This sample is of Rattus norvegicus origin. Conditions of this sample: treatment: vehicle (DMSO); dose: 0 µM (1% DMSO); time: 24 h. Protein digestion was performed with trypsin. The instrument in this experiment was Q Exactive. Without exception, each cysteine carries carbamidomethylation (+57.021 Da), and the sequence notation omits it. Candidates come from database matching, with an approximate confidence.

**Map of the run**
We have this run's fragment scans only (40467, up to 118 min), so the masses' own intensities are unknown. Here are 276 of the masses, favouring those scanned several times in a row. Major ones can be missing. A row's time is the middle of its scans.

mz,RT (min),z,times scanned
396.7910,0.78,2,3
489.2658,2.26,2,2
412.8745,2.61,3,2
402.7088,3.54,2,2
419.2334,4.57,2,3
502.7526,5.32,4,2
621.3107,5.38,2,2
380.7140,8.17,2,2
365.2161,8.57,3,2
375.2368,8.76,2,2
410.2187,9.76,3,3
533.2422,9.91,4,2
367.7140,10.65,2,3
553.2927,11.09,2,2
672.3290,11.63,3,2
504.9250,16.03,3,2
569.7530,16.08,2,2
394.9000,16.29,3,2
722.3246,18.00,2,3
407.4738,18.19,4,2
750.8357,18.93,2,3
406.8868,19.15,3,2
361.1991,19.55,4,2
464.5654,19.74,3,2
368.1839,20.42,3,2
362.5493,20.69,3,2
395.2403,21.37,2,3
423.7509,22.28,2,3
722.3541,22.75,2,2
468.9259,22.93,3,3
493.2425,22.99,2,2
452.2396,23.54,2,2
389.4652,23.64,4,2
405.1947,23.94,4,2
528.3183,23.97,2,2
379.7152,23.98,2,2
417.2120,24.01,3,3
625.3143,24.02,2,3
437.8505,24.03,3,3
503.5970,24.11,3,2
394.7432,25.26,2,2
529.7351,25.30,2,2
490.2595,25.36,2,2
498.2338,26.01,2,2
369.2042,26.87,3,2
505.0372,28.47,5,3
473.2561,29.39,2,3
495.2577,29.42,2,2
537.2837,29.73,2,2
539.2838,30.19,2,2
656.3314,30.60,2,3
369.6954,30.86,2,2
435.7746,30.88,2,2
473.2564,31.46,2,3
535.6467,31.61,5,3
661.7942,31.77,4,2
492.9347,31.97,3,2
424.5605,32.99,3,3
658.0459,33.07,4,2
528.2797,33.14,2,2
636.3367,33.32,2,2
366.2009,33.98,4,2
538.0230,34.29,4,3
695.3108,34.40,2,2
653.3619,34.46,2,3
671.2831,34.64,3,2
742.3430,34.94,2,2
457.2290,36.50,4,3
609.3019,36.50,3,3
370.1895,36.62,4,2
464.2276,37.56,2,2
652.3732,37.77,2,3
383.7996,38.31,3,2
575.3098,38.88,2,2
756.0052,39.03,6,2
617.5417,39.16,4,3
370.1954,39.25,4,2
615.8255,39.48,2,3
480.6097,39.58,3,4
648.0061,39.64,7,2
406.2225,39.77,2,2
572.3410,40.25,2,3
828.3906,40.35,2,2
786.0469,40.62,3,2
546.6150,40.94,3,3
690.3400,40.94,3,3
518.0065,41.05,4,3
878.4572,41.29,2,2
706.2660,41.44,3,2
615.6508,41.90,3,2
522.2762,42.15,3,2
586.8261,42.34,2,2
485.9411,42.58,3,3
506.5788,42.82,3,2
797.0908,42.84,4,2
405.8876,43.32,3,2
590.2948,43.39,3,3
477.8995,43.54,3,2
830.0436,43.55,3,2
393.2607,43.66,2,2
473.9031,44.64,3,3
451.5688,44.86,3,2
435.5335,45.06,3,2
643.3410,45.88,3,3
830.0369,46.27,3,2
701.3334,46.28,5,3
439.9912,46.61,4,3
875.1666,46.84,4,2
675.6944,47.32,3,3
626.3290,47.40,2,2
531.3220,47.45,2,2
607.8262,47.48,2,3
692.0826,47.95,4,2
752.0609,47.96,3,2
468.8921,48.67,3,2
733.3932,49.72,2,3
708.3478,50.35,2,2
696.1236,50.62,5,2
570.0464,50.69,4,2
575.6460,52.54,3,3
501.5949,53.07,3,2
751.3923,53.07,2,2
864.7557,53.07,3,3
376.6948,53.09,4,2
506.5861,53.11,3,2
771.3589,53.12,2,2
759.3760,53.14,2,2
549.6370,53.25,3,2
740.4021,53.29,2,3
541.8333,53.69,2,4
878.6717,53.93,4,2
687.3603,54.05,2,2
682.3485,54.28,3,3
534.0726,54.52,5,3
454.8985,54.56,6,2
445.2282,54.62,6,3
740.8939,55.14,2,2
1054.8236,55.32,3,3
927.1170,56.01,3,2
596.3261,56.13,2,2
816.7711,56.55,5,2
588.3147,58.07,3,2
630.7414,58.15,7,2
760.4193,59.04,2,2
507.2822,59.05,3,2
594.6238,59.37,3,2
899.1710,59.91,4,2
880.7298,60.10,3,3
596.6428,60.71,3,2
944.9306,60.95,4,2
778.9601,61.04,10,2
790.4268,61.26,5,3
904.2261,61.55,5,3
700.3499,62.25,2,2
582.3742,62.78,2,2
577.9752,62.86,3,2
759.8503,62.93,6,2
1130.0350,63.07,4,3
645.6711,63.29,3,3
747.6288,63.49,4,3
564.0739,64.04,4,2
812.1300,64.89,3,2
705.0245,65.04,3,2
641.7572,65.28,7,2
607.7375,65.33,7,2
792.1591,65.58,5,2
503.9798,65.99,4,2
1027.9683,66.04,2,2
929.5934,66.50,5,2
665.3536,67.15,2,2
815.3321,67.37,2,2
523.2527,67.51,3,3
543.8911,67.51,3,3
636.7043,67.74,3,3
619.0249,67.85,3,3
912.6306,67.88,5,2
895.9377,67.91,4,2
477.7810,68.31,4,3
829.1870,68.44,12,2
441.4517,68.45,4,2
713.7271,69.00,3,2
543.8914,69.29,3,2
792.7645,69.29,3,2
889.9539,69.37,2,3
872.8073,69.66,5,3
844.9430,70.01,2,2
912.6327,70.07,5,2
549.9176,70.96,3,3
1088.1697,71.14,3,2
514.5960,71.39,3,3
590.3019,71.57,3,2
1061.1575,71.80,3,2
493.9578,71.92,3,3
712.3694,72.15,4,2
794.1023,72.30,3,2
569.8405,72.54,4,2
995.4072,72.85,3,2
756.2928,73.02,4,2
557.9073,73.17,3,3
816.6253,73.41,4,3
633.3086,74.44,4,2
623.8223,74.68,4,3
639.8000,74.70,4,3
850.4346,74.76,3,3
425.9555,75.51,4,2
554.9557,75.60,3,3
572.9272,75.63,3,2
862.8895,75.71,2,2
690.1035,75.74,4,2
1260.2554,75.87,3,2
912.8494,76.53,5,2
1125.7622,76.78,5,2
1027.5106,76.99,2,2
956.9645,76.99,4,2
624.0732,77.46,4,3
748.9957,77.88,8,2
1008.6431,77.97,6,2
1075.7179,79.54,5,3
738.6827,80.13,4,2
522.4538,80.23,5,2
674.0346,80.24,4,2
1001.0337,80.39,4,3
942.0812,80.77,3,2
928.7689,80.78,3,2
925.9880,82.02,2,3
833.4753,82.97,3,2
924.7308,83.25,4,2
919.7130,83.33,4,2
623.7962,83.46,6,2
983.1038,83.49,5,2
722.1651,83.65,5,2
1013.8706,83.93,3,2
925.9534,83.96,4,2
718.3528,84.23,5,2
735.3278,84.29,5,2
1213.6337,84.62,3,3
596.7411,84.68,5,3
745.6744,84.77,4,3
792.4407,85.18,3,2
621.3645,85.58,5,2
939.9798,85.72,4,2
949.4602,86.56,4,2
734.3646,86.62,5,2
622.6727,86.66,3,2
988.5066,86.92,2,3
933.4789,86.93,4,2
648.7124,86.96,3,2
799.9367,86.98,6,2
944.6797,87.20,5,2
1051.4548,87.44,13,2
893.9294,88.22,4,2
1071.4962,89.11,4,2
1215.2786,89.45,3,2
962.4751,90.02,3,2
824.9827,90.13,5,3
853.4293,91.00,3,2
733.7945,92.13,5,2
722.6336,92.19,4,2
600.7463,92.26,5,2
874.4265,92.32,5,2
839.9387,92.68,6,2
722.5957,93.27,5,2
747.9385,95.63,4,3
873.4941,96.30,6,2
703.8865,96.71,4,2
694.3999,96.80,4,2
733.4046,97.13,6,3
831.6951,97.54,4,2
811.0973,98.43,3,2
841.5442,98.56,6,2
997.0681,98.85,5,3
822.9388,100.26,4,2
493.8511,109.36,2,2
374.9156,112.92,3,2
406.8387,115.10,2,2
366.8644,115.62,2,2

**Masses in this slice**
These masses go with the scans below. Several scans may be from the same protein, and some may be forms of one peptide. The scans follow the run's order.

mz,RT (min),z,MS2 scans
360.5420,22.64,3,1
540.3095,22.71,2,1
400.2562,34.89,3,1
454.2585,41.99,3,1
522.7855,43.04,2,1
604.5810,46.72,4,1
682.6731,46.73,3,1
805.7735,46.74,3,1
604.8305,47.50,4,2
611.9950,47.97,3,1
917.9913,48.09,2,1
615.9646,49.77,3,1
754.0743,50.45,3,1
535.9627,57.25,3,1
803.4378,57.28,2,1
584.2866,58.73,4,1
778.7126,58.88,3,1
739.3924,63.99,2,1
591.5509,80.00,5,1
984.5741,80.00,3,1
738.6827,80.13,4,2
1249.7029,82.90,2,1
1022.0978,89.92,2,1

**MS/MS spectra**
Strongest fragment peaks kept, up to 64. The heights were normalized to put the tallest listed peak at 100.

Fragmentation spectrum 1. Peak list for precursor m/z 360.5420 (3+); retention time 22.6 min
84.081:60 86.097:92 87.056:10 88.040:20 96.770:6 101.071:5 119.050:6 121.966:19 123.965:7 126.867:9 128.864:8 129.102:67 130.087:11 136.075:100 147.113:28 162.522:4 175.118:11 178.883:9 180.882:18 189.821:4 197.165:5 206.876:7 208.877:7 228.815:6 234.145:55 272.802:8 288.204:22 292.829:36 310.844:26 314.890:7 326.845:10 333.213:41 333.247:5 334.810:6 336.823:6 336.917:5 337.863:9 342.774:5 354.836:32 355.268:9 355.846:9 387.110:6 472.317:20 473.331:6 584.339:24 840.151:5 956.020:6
Fragment matches: Imm-K-NH3 at 84.081 | Imm-L/I at 86.097 | Imm-N at 87.056 | Imm-D at 88.040 | y1-H2O at 129.102 | y1-NH3 at 130.087 | Imm-Y at 136.075 | y1 at 147.113 | y2 at 234.145 | y3 at 333.213 | b3 at 355.268 | b5 at 584.339
Peptide: KLINDYVSK
Assignment confidence: 98%
Alternative assignments: none found
From: Serine protease inhibitor A3N (Serpina3n, P09006)

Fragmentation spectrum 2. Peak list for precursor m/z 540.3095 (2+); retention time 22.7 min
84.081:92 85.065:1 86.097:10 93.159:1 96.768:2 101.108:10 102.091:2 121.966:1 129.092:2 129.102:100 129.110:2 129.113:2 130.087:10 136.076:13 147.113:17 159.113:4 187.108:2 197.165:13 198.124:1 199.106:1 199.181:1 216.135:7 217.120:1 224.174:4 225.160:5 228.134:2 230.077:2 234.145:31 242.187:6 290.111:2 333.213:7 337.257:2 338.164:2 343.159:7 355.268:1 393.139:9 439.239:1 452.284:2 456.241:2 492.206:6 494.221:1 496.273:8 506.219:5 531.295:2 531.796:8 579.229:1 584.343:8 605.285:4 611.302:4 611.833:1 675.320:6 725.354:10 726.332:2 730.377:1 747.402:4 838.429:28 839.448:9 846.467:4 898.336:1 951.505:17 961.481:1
The same neutral mass as scan 1, at another charge and at about the same time. Shared peaks include that scan's b3, b5, y1, y2 and y3.
Fragment matches: Imm-K-NH3 at 84.081 | Imm-L/I at 86.097 | a1 at 101.108 | y1-H2O at 129.102 | y1-NH3 at 130.087 | Imm-Y at 136.076 | y1 at 147.113 | VS-CO internal at 159.113 | VS internal at 187.108 | y2-H2O at 216.135 | y2-NH3 at 217.120 | b2-H2O at 224.174 | b2-NH3 at 225.160 | IN internal at 228.134 | ND internal at 230.077 | y2 at 234.145 | b2 at 242.187 | y3 at 333.213 | b3-H2O at 337.257 | IND internal at 343.159 | b3 at 355.268 | NDY internal at 393.139 | b4-NH3 at 452.284 | LIND internal at 456.241 | NDYV internal at 492.206 | y4 at 496.273 | precursor-H2O²⁺ at 531.295 | precursor-NH3²⁺ at 531.796 | b5 at 584.343 | y5 at 611.302 | y6 at 725.354 | b6-NH3 at 730.377 | b6 at 747.402 | y7 at 838.429 | b7 at 846.467 | y8 at 951.505
Peptide: KLINDYVSK
Assignment confidence: 99%
Alternative assignments: none found
From: Serine protease inhibitor A3N (Serpina3n, P09006)

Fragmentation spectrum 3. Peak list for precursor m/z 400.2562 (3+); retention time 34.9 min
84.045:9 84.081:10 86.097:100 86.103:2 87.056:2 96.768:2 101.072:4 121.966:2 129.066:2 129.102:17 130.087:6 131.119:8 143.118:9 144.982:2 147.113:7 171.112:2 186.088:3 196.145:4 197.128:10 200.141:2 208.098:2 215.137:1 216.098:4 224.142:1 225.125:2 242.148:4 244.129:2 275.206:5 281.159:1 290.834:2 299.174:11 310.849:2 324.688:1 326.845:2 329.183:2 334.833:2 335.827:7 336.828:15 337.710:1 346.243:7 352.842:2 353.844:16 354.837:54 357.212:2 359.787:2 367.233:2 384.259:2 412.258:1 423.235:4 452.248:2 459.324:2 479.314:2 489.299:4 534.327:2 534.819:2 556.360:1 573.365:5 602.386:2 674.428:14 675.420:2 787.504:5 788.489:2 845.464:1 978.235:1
Fragment matches: Imm-Q-NH3 at 84.045 | Imm-K-NH3 at 84.081 | Imm-L/I at 86.097 | Imm-N at 87.056 | Imm-Q at 101.072 | y1-H2O at 129.102 | y1-NH3 at 130.087 | GL-CO internal at 143.118 | y1 at 147.113 | GL internal at 171.112 | QG internal at 186.088 | IT-H2O internal at 197.128 | IT internal at 215.137 | TN internal at 216.098 | b2-H2O at 224.142 | b2-NH3 at 225.125 | b2 at 242.148 | y2 at 275.206 | b3-H2O at 281.159 | b3 at 299.174 | ITN internal at 329.183 | y6²⁺ at 337.710 | y3 at 346.243 | a4 at 384.259 | b4 at 412.258 | y4 at 459.324 | y9²⁺ at 479.314 | y10-H2O²⁺ at 534.327 | y10-NH3²⁺ at 534.819 | y5 at 573.365 | y6 at 674.428 | y7 at 787.504
Peptide: IQGLITNLAKK
Assignment confidence: 99%
Alternative assignments: none found
From: Serine protease inhibitor A3N (Serpina3n, P09006)

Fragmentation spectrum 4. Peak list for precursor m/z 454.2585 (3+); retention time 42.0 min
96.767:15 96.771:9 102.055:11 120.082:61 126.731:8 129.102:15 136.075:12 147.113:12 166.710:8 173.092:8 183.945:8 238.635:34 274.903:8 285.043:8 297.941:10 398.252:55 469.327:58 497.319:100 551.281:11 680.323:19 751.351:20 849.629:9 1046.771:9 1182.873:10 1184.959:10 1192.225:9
Fragment matches: Imm-E at 102.055 | Imm-F at 120.082 | y1-H2O at 129.102 | y1 at 147.113 | b3 at 398.252 | a4 at 469.327 | b4 at 497.319 | y4 at 551.281 | y5 at 680.323
Peptide: RLQVLAEFQEK
Assignment confidence: 99%
Alternative assignments: none found
From: Serine protease inhibitor A3N (Serpina3n, P09006)

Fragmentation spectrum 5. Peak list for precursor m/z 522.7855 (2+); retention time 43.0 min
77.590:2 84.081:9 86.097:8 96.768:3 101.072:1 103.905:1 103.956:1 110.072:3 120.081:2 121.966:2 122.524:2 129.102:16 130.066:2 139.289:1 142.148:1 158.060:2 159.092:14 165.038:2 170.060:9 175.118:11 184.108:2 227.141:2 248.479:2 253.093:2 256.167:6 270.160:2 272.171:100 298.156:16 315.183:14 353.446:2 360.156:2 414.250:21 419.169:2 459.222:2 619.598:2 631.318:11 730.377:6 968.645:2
Fragment matches: Imm-K-NH3 at 84.081 | Imm-F at 120.081 | Imm-W at 159.092 | y1 at 175.118 | y2 at 272.171 | b2-NH3 at 298.156 | b2 at 315.183 | PFD internal at 360.156 | b3 at 414.250 | VPFD internal at 459.222 | y5 at 631.318 | y6 at 730.377
Peptide: WKVPFDPR
Assignment confidence: 95%
Alternative assignments: none found
From: Serine protease inhibitor A3N (Serpina3n, P09006)

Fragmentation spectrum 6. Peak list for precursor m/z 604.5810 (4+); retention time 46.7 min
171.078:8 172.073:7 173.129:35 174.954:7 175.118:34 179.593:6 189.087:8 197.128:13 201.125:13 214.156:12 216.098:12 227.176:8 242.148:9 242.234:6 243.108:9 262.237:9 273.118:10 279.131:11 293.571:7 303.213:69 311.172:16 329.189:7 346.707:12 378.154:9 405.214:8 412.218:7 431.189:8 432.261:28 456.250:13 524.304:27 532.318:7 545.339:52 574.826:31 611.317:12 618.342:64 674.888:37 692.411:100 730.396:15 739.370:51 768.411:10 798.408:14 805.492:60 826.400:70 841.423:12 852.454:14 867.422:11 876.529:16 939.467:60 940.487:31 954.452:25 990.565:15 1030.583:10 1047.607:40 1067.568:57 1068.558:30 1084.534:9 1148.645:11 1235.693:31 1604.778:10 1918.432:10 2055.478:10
Fragment matches: ST-H2O internal at 171.078 | GN internal at 172.073 | a2 at 173.129 | y1 at 175.118 | ST internal at 189.087 | b2 at 201.125 | SQ internal at 216.098 | GNA internal at 243.108 | TGN internal at 273.118 | y2 at 303.213 | b3-H2O at 311.172 | y5²⁺ at 346.707 | y3 at 432.261 | y9²⁺ at 524.304 | y4 at 545.339 | y10²⁺ at 574.826 | PRDEI internal at 611.317 | y11²⁺ at 618.342 | y12²⁺ at 674.888 | y5 at 692.411 | y13-NH3²⁺ at 730.396 | PRDEIQ internal at 739.370 | a7 at 798.408 | y6 at 805.492 | b7 at 826.400 | y7 at 876.529 | y8 at 990.565 | y9-NH3 at 1030.583 | y9 at 1047.607 | b9 at 1067.568 | y10 at 1148.645 | y11 at 1235.693
Peptide: LSQPRDEIQISTGNALFIEKR
Assignment confidence: 99%
Alternative assignments: none found
From: Serine protease inhibitor A3N (Serpina3n, P09006)

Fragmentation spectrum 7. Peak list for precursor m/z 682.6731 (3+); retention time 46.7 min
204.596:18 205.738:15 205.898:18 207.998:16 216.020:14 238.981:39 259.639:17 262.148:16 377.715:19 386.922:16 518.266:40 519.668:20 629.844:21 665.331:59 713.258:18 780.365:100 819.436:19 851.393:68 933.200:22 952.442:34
Fragment matches: y4²⁺ at 259.639 | y2 at 262.148 | y4 at 518.266 | y5 at 665.331 | y6 at 780.365 | y7 at 851.393 | y8 at 952.442
Peptide: AKALYQAEAFTADFQQSR with an M+1 precursor
Assignment confidence: 85%
Alternative assignments: none found
From: Serine protease inhibitor A3N (Serpina3n, P09006)

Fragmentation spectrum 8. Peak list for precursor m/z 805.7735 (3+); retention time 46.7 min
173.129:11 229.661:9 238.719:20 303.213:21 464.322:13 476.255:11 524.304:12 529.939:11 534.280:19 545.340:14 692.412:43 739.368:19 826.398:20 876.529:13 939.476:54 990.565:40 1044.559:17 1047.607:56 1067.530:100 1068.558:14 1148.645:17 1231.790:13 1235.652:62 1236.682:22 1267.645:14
The same neutral mass as scan 6, in a different charge state and at about the same time. Shared peaks include scan 6's y2, y4, y5, y7, y8, y9, y9²⁺ and y10.
Fragment matches: a2 at 173.129 | y2 at 303.213 | y9²⁺ at 524.304 | b9²⁺ at 534.280 | y4 at 545.340 | y5 at 692.412 | PRDEIQ internal at 739.368 | b7 at 826.398 | y7 at 876.529 | b8 at 939.476 | y8 at 990.565 | y9 at 1047.607 | b9 at 1067.530 | y10 at 1148.645 | y11 at 1235.652 | b11 at 1267.645
Peptide: LSQPRDEIQISTGNALFIEKR
Assignment confidence: 99%
Alternative assignments: none found
From: Serine protease inhibitor A3N (Serpina3n, P09006)

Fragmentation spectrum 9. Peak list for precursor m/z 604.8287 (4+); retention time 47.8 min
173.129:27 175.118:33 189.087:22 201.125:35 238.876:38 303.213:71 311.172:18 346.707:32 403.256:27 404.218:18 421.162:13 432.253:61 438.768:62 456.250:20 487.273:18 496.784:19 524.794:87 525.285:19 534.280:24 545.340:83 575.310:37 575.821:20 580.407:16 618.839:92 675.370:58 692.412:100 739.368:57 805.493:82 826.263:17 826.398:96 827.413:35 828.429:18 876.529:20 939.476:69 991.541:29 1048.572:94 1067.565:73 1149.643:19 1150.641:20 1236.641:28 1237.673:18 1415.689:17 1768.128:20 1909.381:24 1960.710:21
Compared with scan 8, the neutral mass is about 0.99 Da heavier. Recurring here: scan 8's b7, b8, b9²⁺, y2, y4, y5 and y7. Moved by the same mass, divided by the ion's charge: scan 8's y8 to 991.541, y9 to 1048.572, y9²⁺ to 524.794, y10 to 1149.643, y11 to 1236.641.
Fragment matches: a2 at 173.129 | y1 at 175.118 | ST internal at 189.087 | b2 at 201.125 | y2 at 303.213 | b3-H2O at 311.172 | y5²⁺ at 346.707 | y6²⁺ at 403.256 | y3 at 432.253 | y7²⁺ at 438.768 | y8-H2O²⁺ at 487.273 | y9²⁺ at 524.794 | b9²⁺ at 534.280 | y4 at 545.340 | y10²⁺ at 575.310 | y11²⁺ at 618.839 | y12²⁺ at 675.370 | y5 at 692.412 | PRDEIQ internal at 739.368 | y6 at 805.493 | b7 at 826.398 | y7 at 876.529 | b8 at 939.476 | y8 at 991.541 | y9 at 1048.572 | b9 at 1067.565 | y10 at 1149.643 | y10 isotope at 1150.641 | y11 at 1236.641
Peptide: LSQPRDEIQISTGN[Deamidated]ALFIEKR
Assignment confidence: 99%
Alternative assignments: none found
From: Serine protease inhibitor A3N (Serpina3n, P09006)

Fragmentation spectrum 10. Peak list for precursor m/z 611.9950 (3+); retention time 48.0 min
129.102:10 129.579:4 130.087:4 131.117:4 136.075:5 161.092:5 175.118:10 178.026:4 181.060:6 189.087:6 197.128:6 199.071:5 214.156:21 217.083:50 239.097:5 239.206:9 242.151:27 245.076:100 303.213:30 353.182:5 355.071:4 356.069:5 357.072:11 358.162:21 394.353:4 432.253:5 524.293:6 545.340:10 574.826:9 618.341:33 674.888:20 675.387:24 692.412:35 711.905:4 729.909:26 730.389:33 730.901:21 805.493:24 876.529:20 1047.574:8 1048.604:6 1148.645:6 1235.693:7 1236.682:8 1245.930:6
Against scan 6, this peptide measures about 581.33 Da lighter. Recurring here: that scan's y6, y7, y9²⁺, y10, y10²⁺, y11, y11²⁺ and y12²⁺. Shifted by that mass: scan 6's b7 to 245.076 (b2 here).
Fragment matches: ST-CO internal at 161.092 | y1 at 175.118 | ST internal at 189.087 | IQ-CO internal at 214.156 | a2 at 217.083 | IQ internal at 242.151 | b2 at 245.076 | y2 at 303.213 | b3 at 358.162 | y3 at 432.253 | y9²⁺ at 524.293 | y4 at 545.340 | y10²⁺ at 574.826 | y11²⁺ at 618.341 | y12²⁺ at 674.888 | y5-NH3 at 675.387 | y5 at 692.412 | y13-H2O²⁺ at 729.909 | y13-NH3²⁺ at 730.389 | y6 at 805.493 | y7 at 876.529 | y9 at 1047.574 | y10 at 1148.645 | y11 at 1235.693
Peptide: DEIQISTGNALFIEKR
Assignment confidence: 99%
Alternative assignments: none found
From: Serine protease inhibitor A3N (Serpina3n, P09006)

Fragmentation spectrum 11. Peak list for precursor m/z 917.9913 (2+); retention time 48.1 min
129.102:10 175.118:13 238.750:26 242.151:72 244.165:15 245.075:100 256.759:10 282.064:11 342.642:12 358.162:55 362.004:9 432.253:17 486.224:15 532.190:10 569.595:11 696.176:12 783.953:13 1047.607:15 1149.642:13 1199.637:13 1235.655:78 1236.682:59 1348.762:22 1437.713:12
Fragment matches: y1 at 175.118 | IQ internal at 242.151 | b2 at 245.075 | b3 at 358.162 | y3 at 432.253 | b4 at 486.224 | y9 at 1047.607 | y11 at 1235.655 | y12 at 1348.762
Peptide: DEIQISTGNALFIEKR with an M+1 precursor
Assignment confidence: 90%
Alternative assignments: none found
From: Serine protease inhibitor A3N (Serpina3n, P09006)

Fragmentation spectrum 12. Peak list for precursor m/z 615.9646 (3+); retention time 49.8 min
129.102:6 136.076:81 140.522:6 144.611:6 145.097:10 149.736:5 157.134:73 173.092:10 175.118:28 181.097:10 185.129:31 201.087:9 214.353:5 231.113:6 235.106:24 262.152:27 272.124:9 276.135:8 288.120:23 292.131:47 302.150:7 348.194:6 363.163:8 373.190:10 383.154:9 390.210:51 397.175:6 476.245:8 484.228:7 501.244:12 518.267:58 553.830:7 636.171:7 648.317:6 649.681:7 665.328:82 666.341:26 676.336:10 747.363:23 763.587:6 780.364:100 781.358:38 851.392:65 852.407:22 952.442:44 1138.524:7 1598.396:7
Fragment matches: Imm-Y at 136.076 | TA-CO internal at 145.097 | a2 at 157.134 | TA internal at 173.092 | y1 at 175.118 | b2 at 185.129 | AE internal at 201.087 | y2 at 262.152 | AEA internal at 272.124 | FQ internal at 276.135 | TAD internal at 288.120 | YQ internal at 292.131 | b3 at 348.194 | YQA internal at 363.163 | y3-NH3 at 373.190 | y3 at 390.210 | b4 at 476.245 | y4-NH3 at 501.244 | y4 at 518.267 | y5-NH3 at 648.317 | y5 at 665.328 | b6 at 676.336 | b7 at 747.363 | y6 at 780.364 | y7 at 851.392 | y8 at 952.442
Peptide: ALYQAEAFTADFQQSR
Assignment confidence: 99%
Alternative assignments: none found
From: Serine protease inhibitor A3N (Serpina3n, P09006)

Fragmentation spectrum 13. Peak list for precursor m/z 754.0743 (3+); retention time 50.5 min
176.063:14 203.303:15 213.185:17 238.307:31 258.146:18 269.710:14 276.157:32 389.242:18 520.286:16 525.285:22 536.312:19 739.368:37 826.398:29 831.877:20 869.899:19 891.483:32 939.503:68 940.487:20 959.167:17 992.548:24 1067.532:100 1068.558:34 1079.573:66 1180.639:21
Fragment matches: y2-H2O at 258.146 | y2 at 276.157 | y3 at 389.242 | b9-H2O²⁺ at 525.285 | y4 at 536.312 | b7 at 826.398 | y8 at 891.483 | b8 at 939.503 | y9 at 992.548 | b9 at 1067.532 | y10 at 1079.573 | b10 at 1180.639
Peptide: LSQPRDEIQISTGNALFIEK with an M+1 precursor
Assignment confidence: 90%
Alternative assignments: none found
From: Serine protease inhibitor A3N (Serpina3n, P09006)

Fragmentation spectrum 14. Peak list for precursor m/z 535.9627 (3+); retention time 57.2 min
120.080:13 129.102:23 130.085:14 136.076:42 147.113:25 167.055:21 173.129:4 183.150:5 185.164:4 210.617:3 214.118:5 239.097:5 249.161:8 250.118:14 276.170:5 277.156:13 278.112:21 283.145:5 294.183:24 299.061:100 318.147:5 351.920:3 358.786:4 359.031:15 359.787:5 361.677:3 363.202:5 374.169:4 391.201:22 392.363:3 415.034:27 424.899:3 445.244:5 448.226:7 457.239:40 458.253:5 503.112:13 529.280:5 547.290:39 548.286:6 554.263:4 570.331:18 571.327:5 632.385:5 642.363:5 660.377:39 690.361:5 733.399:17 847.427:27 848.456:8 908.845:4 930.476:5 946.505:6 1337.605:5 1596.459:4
Fragment matches: Imm-F at 120.080 | y1-H2O at 129.102 | y1-NH3 at 130.085 | Imm-Y at 136.076 | y1 at 147.113 | VN internal at 214.118 | NY-CO internal at 250.118 | y2-H2O at 276.170 | y2-NH3 at 277.156 | NY internal at 278.112 | y2 at 294.183 | SMV internal at 318.147 | NYI internal at 391.201 | b4 at 448.226 | y3 at 457.239 | b5-H2O at 529.280 | b5 at 547.290 | NYIY internal at 554.263 | y4 at 570.331 | y9-NH3²⁺ at 571.327 | a6 at 632.385 | b6-H2O at 642.363 | b6 at 660.377 | y5 at 733.399 | y6 at 847.427 | y7 at 946.505
Peptide: KTSMVLVNYIYFK
Assignment confidence: 99%
Alternative assignments: none found
From: Serine protease inhibitor A3N (Serpina3n, P09006)

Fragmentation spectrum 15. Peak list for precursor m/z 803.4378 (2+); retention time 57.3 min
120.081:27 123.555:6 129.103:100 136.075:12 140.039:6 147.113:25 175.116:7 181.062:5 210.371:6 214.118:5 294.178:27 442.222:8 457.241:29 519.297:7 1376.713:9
Same neutral mass as scan 14, at another charge and at about the same time. Shared peaks include that scan's y1, y2 and y3.
Fragment matches: Imm-F at 120.081 | y1-H2O at 129.103 | Imm-Y at 136.075 | y1 at 147.113 | VN internal at 214.118 | y2 at 294.178 | y3 at 457.241 | y11 at 1376.713
Peptide: KTSMVLVNYIYFK
Assignment confidence: 90%
Alternative assignments: none found
From: Serine protease inhibitor A3N (Serpina3n, P09006)

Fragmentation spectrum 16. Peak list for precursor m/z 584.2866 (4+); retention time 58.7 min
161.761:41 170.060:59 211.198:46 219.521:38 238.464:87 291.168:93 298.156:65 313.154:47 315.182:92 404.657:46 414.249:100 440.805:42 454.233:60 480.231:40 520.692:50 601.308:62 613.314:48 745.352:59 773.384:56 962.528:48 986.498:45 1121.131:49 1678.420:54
Fragment matches: y3 at 291.168 | b2-NH3 at 298.156 | b2 at 315.182 | b3 at 414.249 | y4 at 454.233 | y5 at 601.308 | b10-NH3²⁺ at 613.314 | b6 at 773.384
Peptide: WKVPFDPRDTFQSEFYSGK
Assignment confidence: 90%
Alternative assignments: none found
From: Serine protease inhibitor A3N (Serpina3n, P09006)

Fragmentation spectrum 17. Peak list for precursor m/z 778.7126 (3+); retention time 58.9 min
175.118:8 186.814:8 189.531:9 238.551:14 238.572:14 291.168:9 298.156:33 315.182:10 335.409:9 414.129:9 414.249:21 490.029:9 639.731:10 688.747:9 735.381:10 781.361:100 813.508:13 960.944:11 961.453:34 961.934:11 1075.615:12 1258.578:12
The same neutral mass as scan 16, at another charge and at about the same time. The peaks in common include that scan's b2, b3 and y3.
Fragment matches: y3 at 291.168 | b2-NH3 at 298.156 | b2 at 315.182 | b3 at 414.249 | y13²⁺ at 781.361 | y16²⁺ at 960.944
Peptide: WKVPFDPRDTFQSEFYSGK
Assignment confidence: 60%
Alternative assignments: none found
From: Serine protease inhibitor A3N (Serpina3n, P09006), if the peptide is right

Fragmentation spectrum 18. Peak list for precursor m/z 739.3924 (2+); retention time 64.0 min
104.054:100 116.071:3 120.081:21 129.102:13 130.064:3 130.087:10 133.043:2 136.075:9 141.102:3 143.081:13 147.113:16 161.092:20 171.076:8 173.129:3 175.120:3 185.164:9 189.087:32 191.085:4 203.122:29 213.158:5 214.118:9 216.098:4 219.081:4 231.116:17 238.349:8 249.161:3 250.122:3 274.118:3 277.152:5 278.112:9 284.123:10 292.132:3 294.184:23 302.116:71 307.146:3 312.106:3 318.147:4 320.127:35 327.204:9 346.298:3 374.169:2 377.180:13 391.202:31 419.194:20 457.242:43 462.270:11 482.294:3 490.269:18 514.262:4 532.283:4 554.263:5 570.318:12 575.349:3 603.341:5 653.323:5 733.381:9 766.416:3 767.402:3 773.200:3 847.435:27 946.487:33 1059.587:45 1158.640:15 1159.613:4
Compared with scan 15, this peptide measures about 128.09 Da lighter. The peaks in common include that scan's y1, y2 and y3.
Fragment matches: Imm-M at 104.054 | Imm-F at 120.081 | y1-H2O at 129.102 | y1-NH3 at 130.087 | Imm-Y at 136.075 | y1 at 147.113 | a2 at 161.092 | b2-H2O at 171.076 | VL-CO internal at 185.164 | b2 at 189.087 | SM-CO internal at 191.085 | MV-CO internal at 203.122 | VL internal at 213.158 | VN internal at 214.118 | SM internal at 219.081 | MV internal at 231.116 | y2-NH3 at 277.152 | NY internal at 278.112 | a3 at 292.132 | y2 at 294.184 | b3-H2O at 302.116 | SMV internal at 318.147 | b3 at 320.127 | LVN internal at 327.204 | VNY internal at 377.180 | a4 at 391.202 | b4 at 419.194 | y3 at 457.242 | LVNY internal at 490.269 | b5-H2O at 514.262 | b5 at 532.283 | NYIY internal at 554.263 | y4 at 570.318 | y5 at 733.381 | y6 at 847.435 | y7 at 946.487 | y8 at 1059.587 | y9 at 1158.640
Peptide: TSMVLVNYIYFK
Assignment confidence: 99%
Alternative assignments: none found
From: Serine protease inhibitor A3N (Serpina3n, P09006)

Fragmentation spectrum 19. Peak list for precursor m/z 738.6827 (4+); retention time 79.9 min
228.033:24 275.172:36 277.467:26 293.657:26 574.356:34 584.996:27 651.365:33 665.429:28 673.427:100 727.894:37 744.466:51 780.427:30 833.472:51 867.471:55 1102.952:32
Fragment matches: y3 at 275.172 | y6 at 574.356 | b18³⁺ at 651.365 | y7 at 673.427 | y8 at 744.466 | b7 at 780.427
Peptide: LALRNPDKNVVFSPLSISAALAVVSLGAK with an M+1 precursor
Assignment confidence: 40%
Alternative assignments: LALRNPDKN[Deamidated]VVFSPLSISAALAVVSLGAK 15%
The extra dalton could be deamidation or an isotope peak.
From: Serine protease inhibitor A3N (Serpina3n, P09006), if the peptide is right

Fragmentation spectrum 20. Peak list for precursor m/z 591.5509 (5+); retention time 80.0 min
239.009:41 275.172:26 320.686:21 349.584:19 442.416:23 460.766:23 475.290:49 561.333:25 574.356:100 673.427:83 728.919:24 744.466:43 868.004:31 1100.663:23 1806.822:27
Fragment matches: y3 at 275.172 | y5 at 475.290 | b10²⁺ at 561.333 | y6 at 574.356 | y7 at 673.427 | y8 at 744.466
Peptide: LALRNPDKNVVFSPLSISAALAVVSLGAK with an M+3 precursor
Assignment confidence: 60%
Alternative assignments: none found
From: Serine protease inhibitor A3N (Serpina3n, P09006), if the peptide is right

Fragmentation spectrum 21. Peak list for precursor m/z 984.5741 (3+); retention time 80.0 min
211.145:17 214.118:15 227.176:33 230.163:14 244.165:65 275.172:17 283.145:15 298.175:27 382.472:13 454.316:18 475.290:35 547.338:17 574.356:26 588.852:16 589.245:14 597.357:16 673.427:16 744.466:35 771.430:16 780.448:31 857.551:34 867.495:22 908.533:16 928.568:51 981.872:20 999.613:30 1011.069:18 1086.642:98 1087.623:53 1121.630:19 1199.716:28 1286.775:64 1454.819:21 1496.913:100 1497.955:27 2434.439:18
Fragment matches: PL internal at 211.145 | NV internal at 214.118 | y3 at 275.172 | SPL internal at 298.175 | b4 at 454.316 | y5 at 475.290 | y6 at 574.356 | y7 at 673.427 | y8 at 744.466 | b7 at 780.448 | y9 at 857.551 | b16-H2O²⁺ at 867.495 | b8 at 908.533 | y11 at 999.613 | y12 at 1086.642 | b10 at 1121.630 | y14 at 1286.775 | b13 at 1454.819 | y16 at 1496.913
Peptide: LALRNPDKNVVFSPLSISAALAVVSLGAK with an M+1 precursor
Assignment confidence: 99%
Alternative assignments: none found
From: Serine protease inhibitor A3N (Serpina3n, P09006)

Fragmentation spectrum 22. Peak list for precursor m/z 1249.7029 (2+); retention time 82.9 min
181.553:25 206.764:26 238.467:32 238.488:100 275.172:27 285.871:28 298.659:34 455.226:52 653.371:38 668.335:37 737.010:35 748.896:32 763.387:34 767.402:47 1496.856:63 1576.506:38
Fragment matches: y3 at 275.172 | b4 at 455.226 | b6 at 668.335 | b7 at 767.402
Peptide: NPDKNVVFSPLSISAALAVVSLGAK with an M+1 precursor
Assignment confidence: 60%
Alternative assignments: none found
From: Serine protease inhibitor A3N (Serpina3n, P09006), if the peptide is right

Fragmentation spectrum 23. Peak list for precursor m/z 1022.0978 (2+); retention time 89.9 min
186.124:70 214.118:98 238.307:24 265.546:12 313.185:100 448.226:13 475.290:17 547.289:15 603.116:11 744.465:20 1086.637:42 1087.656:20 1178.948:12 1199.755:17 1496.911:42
Fragment matches: a2 at 186.124 | b2 at 214.118 | b3 at 313.185 | y5 at 475.290 | b5 at 547.289 | y8 at 744.465 | y12 at 1086.637 | y13 at 1199.755 | y16 at 1496.911
Peptide: NVVFSPLSISAALAVVSLGAK
Assignment confidence: 90%
Alternative assignments: none found
From: Serine protease inhibitor A3N (Serpina3n, P09006)

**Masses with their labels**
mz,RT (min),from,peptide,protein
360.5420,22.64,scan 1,KLINDYVSK,Serpina3n
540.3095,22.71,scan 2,KLINDYVSK,Serpina3n
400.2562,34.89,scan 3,IQGLITNLAKK,Serpina3n
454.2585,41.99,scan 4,RLQVLAEFQEK,Serpina3n
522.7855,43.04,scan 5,WKVPFDPR,Serpina3n
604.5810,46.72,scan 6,LSQPRDEIQISTGNALFIEKR,Serpina3n
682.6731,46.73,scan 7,AKALYQAEAFTADFQQSR with an M+1 precursor,Serpina3n
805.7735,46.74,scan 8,LSQPRDEIQISTGNALFIEKR,Serpina3n
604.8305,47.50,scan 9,LSQPRDEIQISTGN[Deamidated]ALFIEKR,Serpina3n
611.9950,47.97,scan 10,DEIQISTGNALFIEKR,Serpina3n
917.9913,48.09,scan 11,DEIQISTGNALFIEKR with an M+1 precursor,Serpina3n
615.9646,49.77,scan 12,ALYQAEAFTADFQQSR,Serpina3n
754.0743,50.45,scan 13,LSQPRDEIQISTGNALFIEK with an M+1 precursor,Serpina3n
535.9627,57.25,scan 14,KTSMVLVNYIYFK,Serpina3n
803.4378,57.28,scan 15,KTSMVLVNYIYFK,Serpina3n
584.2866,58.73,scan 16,WKVPFDPRDTFQSEFYSGK,Serpina3n
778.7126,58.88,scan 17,WKVPFDPRDTFQSEFYSGK (uncertain),"Serpina3n, if the peptide is right"
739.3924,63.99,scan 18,TSMVLVNYIYFK,Serpina3n
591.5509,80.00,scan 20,LALRNPDKNVVFSPLSISAALAVVSLGAK with an M+3 precursor (uncertain),"Serpina3n, if the peptide is right"
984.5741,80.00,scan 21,LALRNPDKNVVFSPLSISAALAVVSLGAK with an M+1 precursor,Serpina3n
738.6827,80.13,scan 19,LALRNPDKNVVFSPLSISAALAVVSLGAK with an M+1 precursor (only a guess),"Serpina3n, if the peptide is right"
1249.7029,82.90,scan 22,NPDKNVVFSPLSISAALAVVSLGAK with an M+1 precursor (uncertain),"Serpina3n, if the peptide is right"
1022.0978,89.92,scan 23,NVVFSPLSISAALAVVSLGAK,Serpina3n

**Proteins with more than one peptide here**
- Scans 1, 2, 3, 4, 5, 6, 7, 8, 9, 10, 11, 12, 13, 14, 15, 16, 18, 21 and 23: 14 peptides of Serine protease inhibitor A3N (Serpina3n, P09006). These scans cover residues 62-90, 124-172, 176-184, 190-212 and 215-233 of its 418 residues. Scans 17, 19, 20 and 22 may belong here too.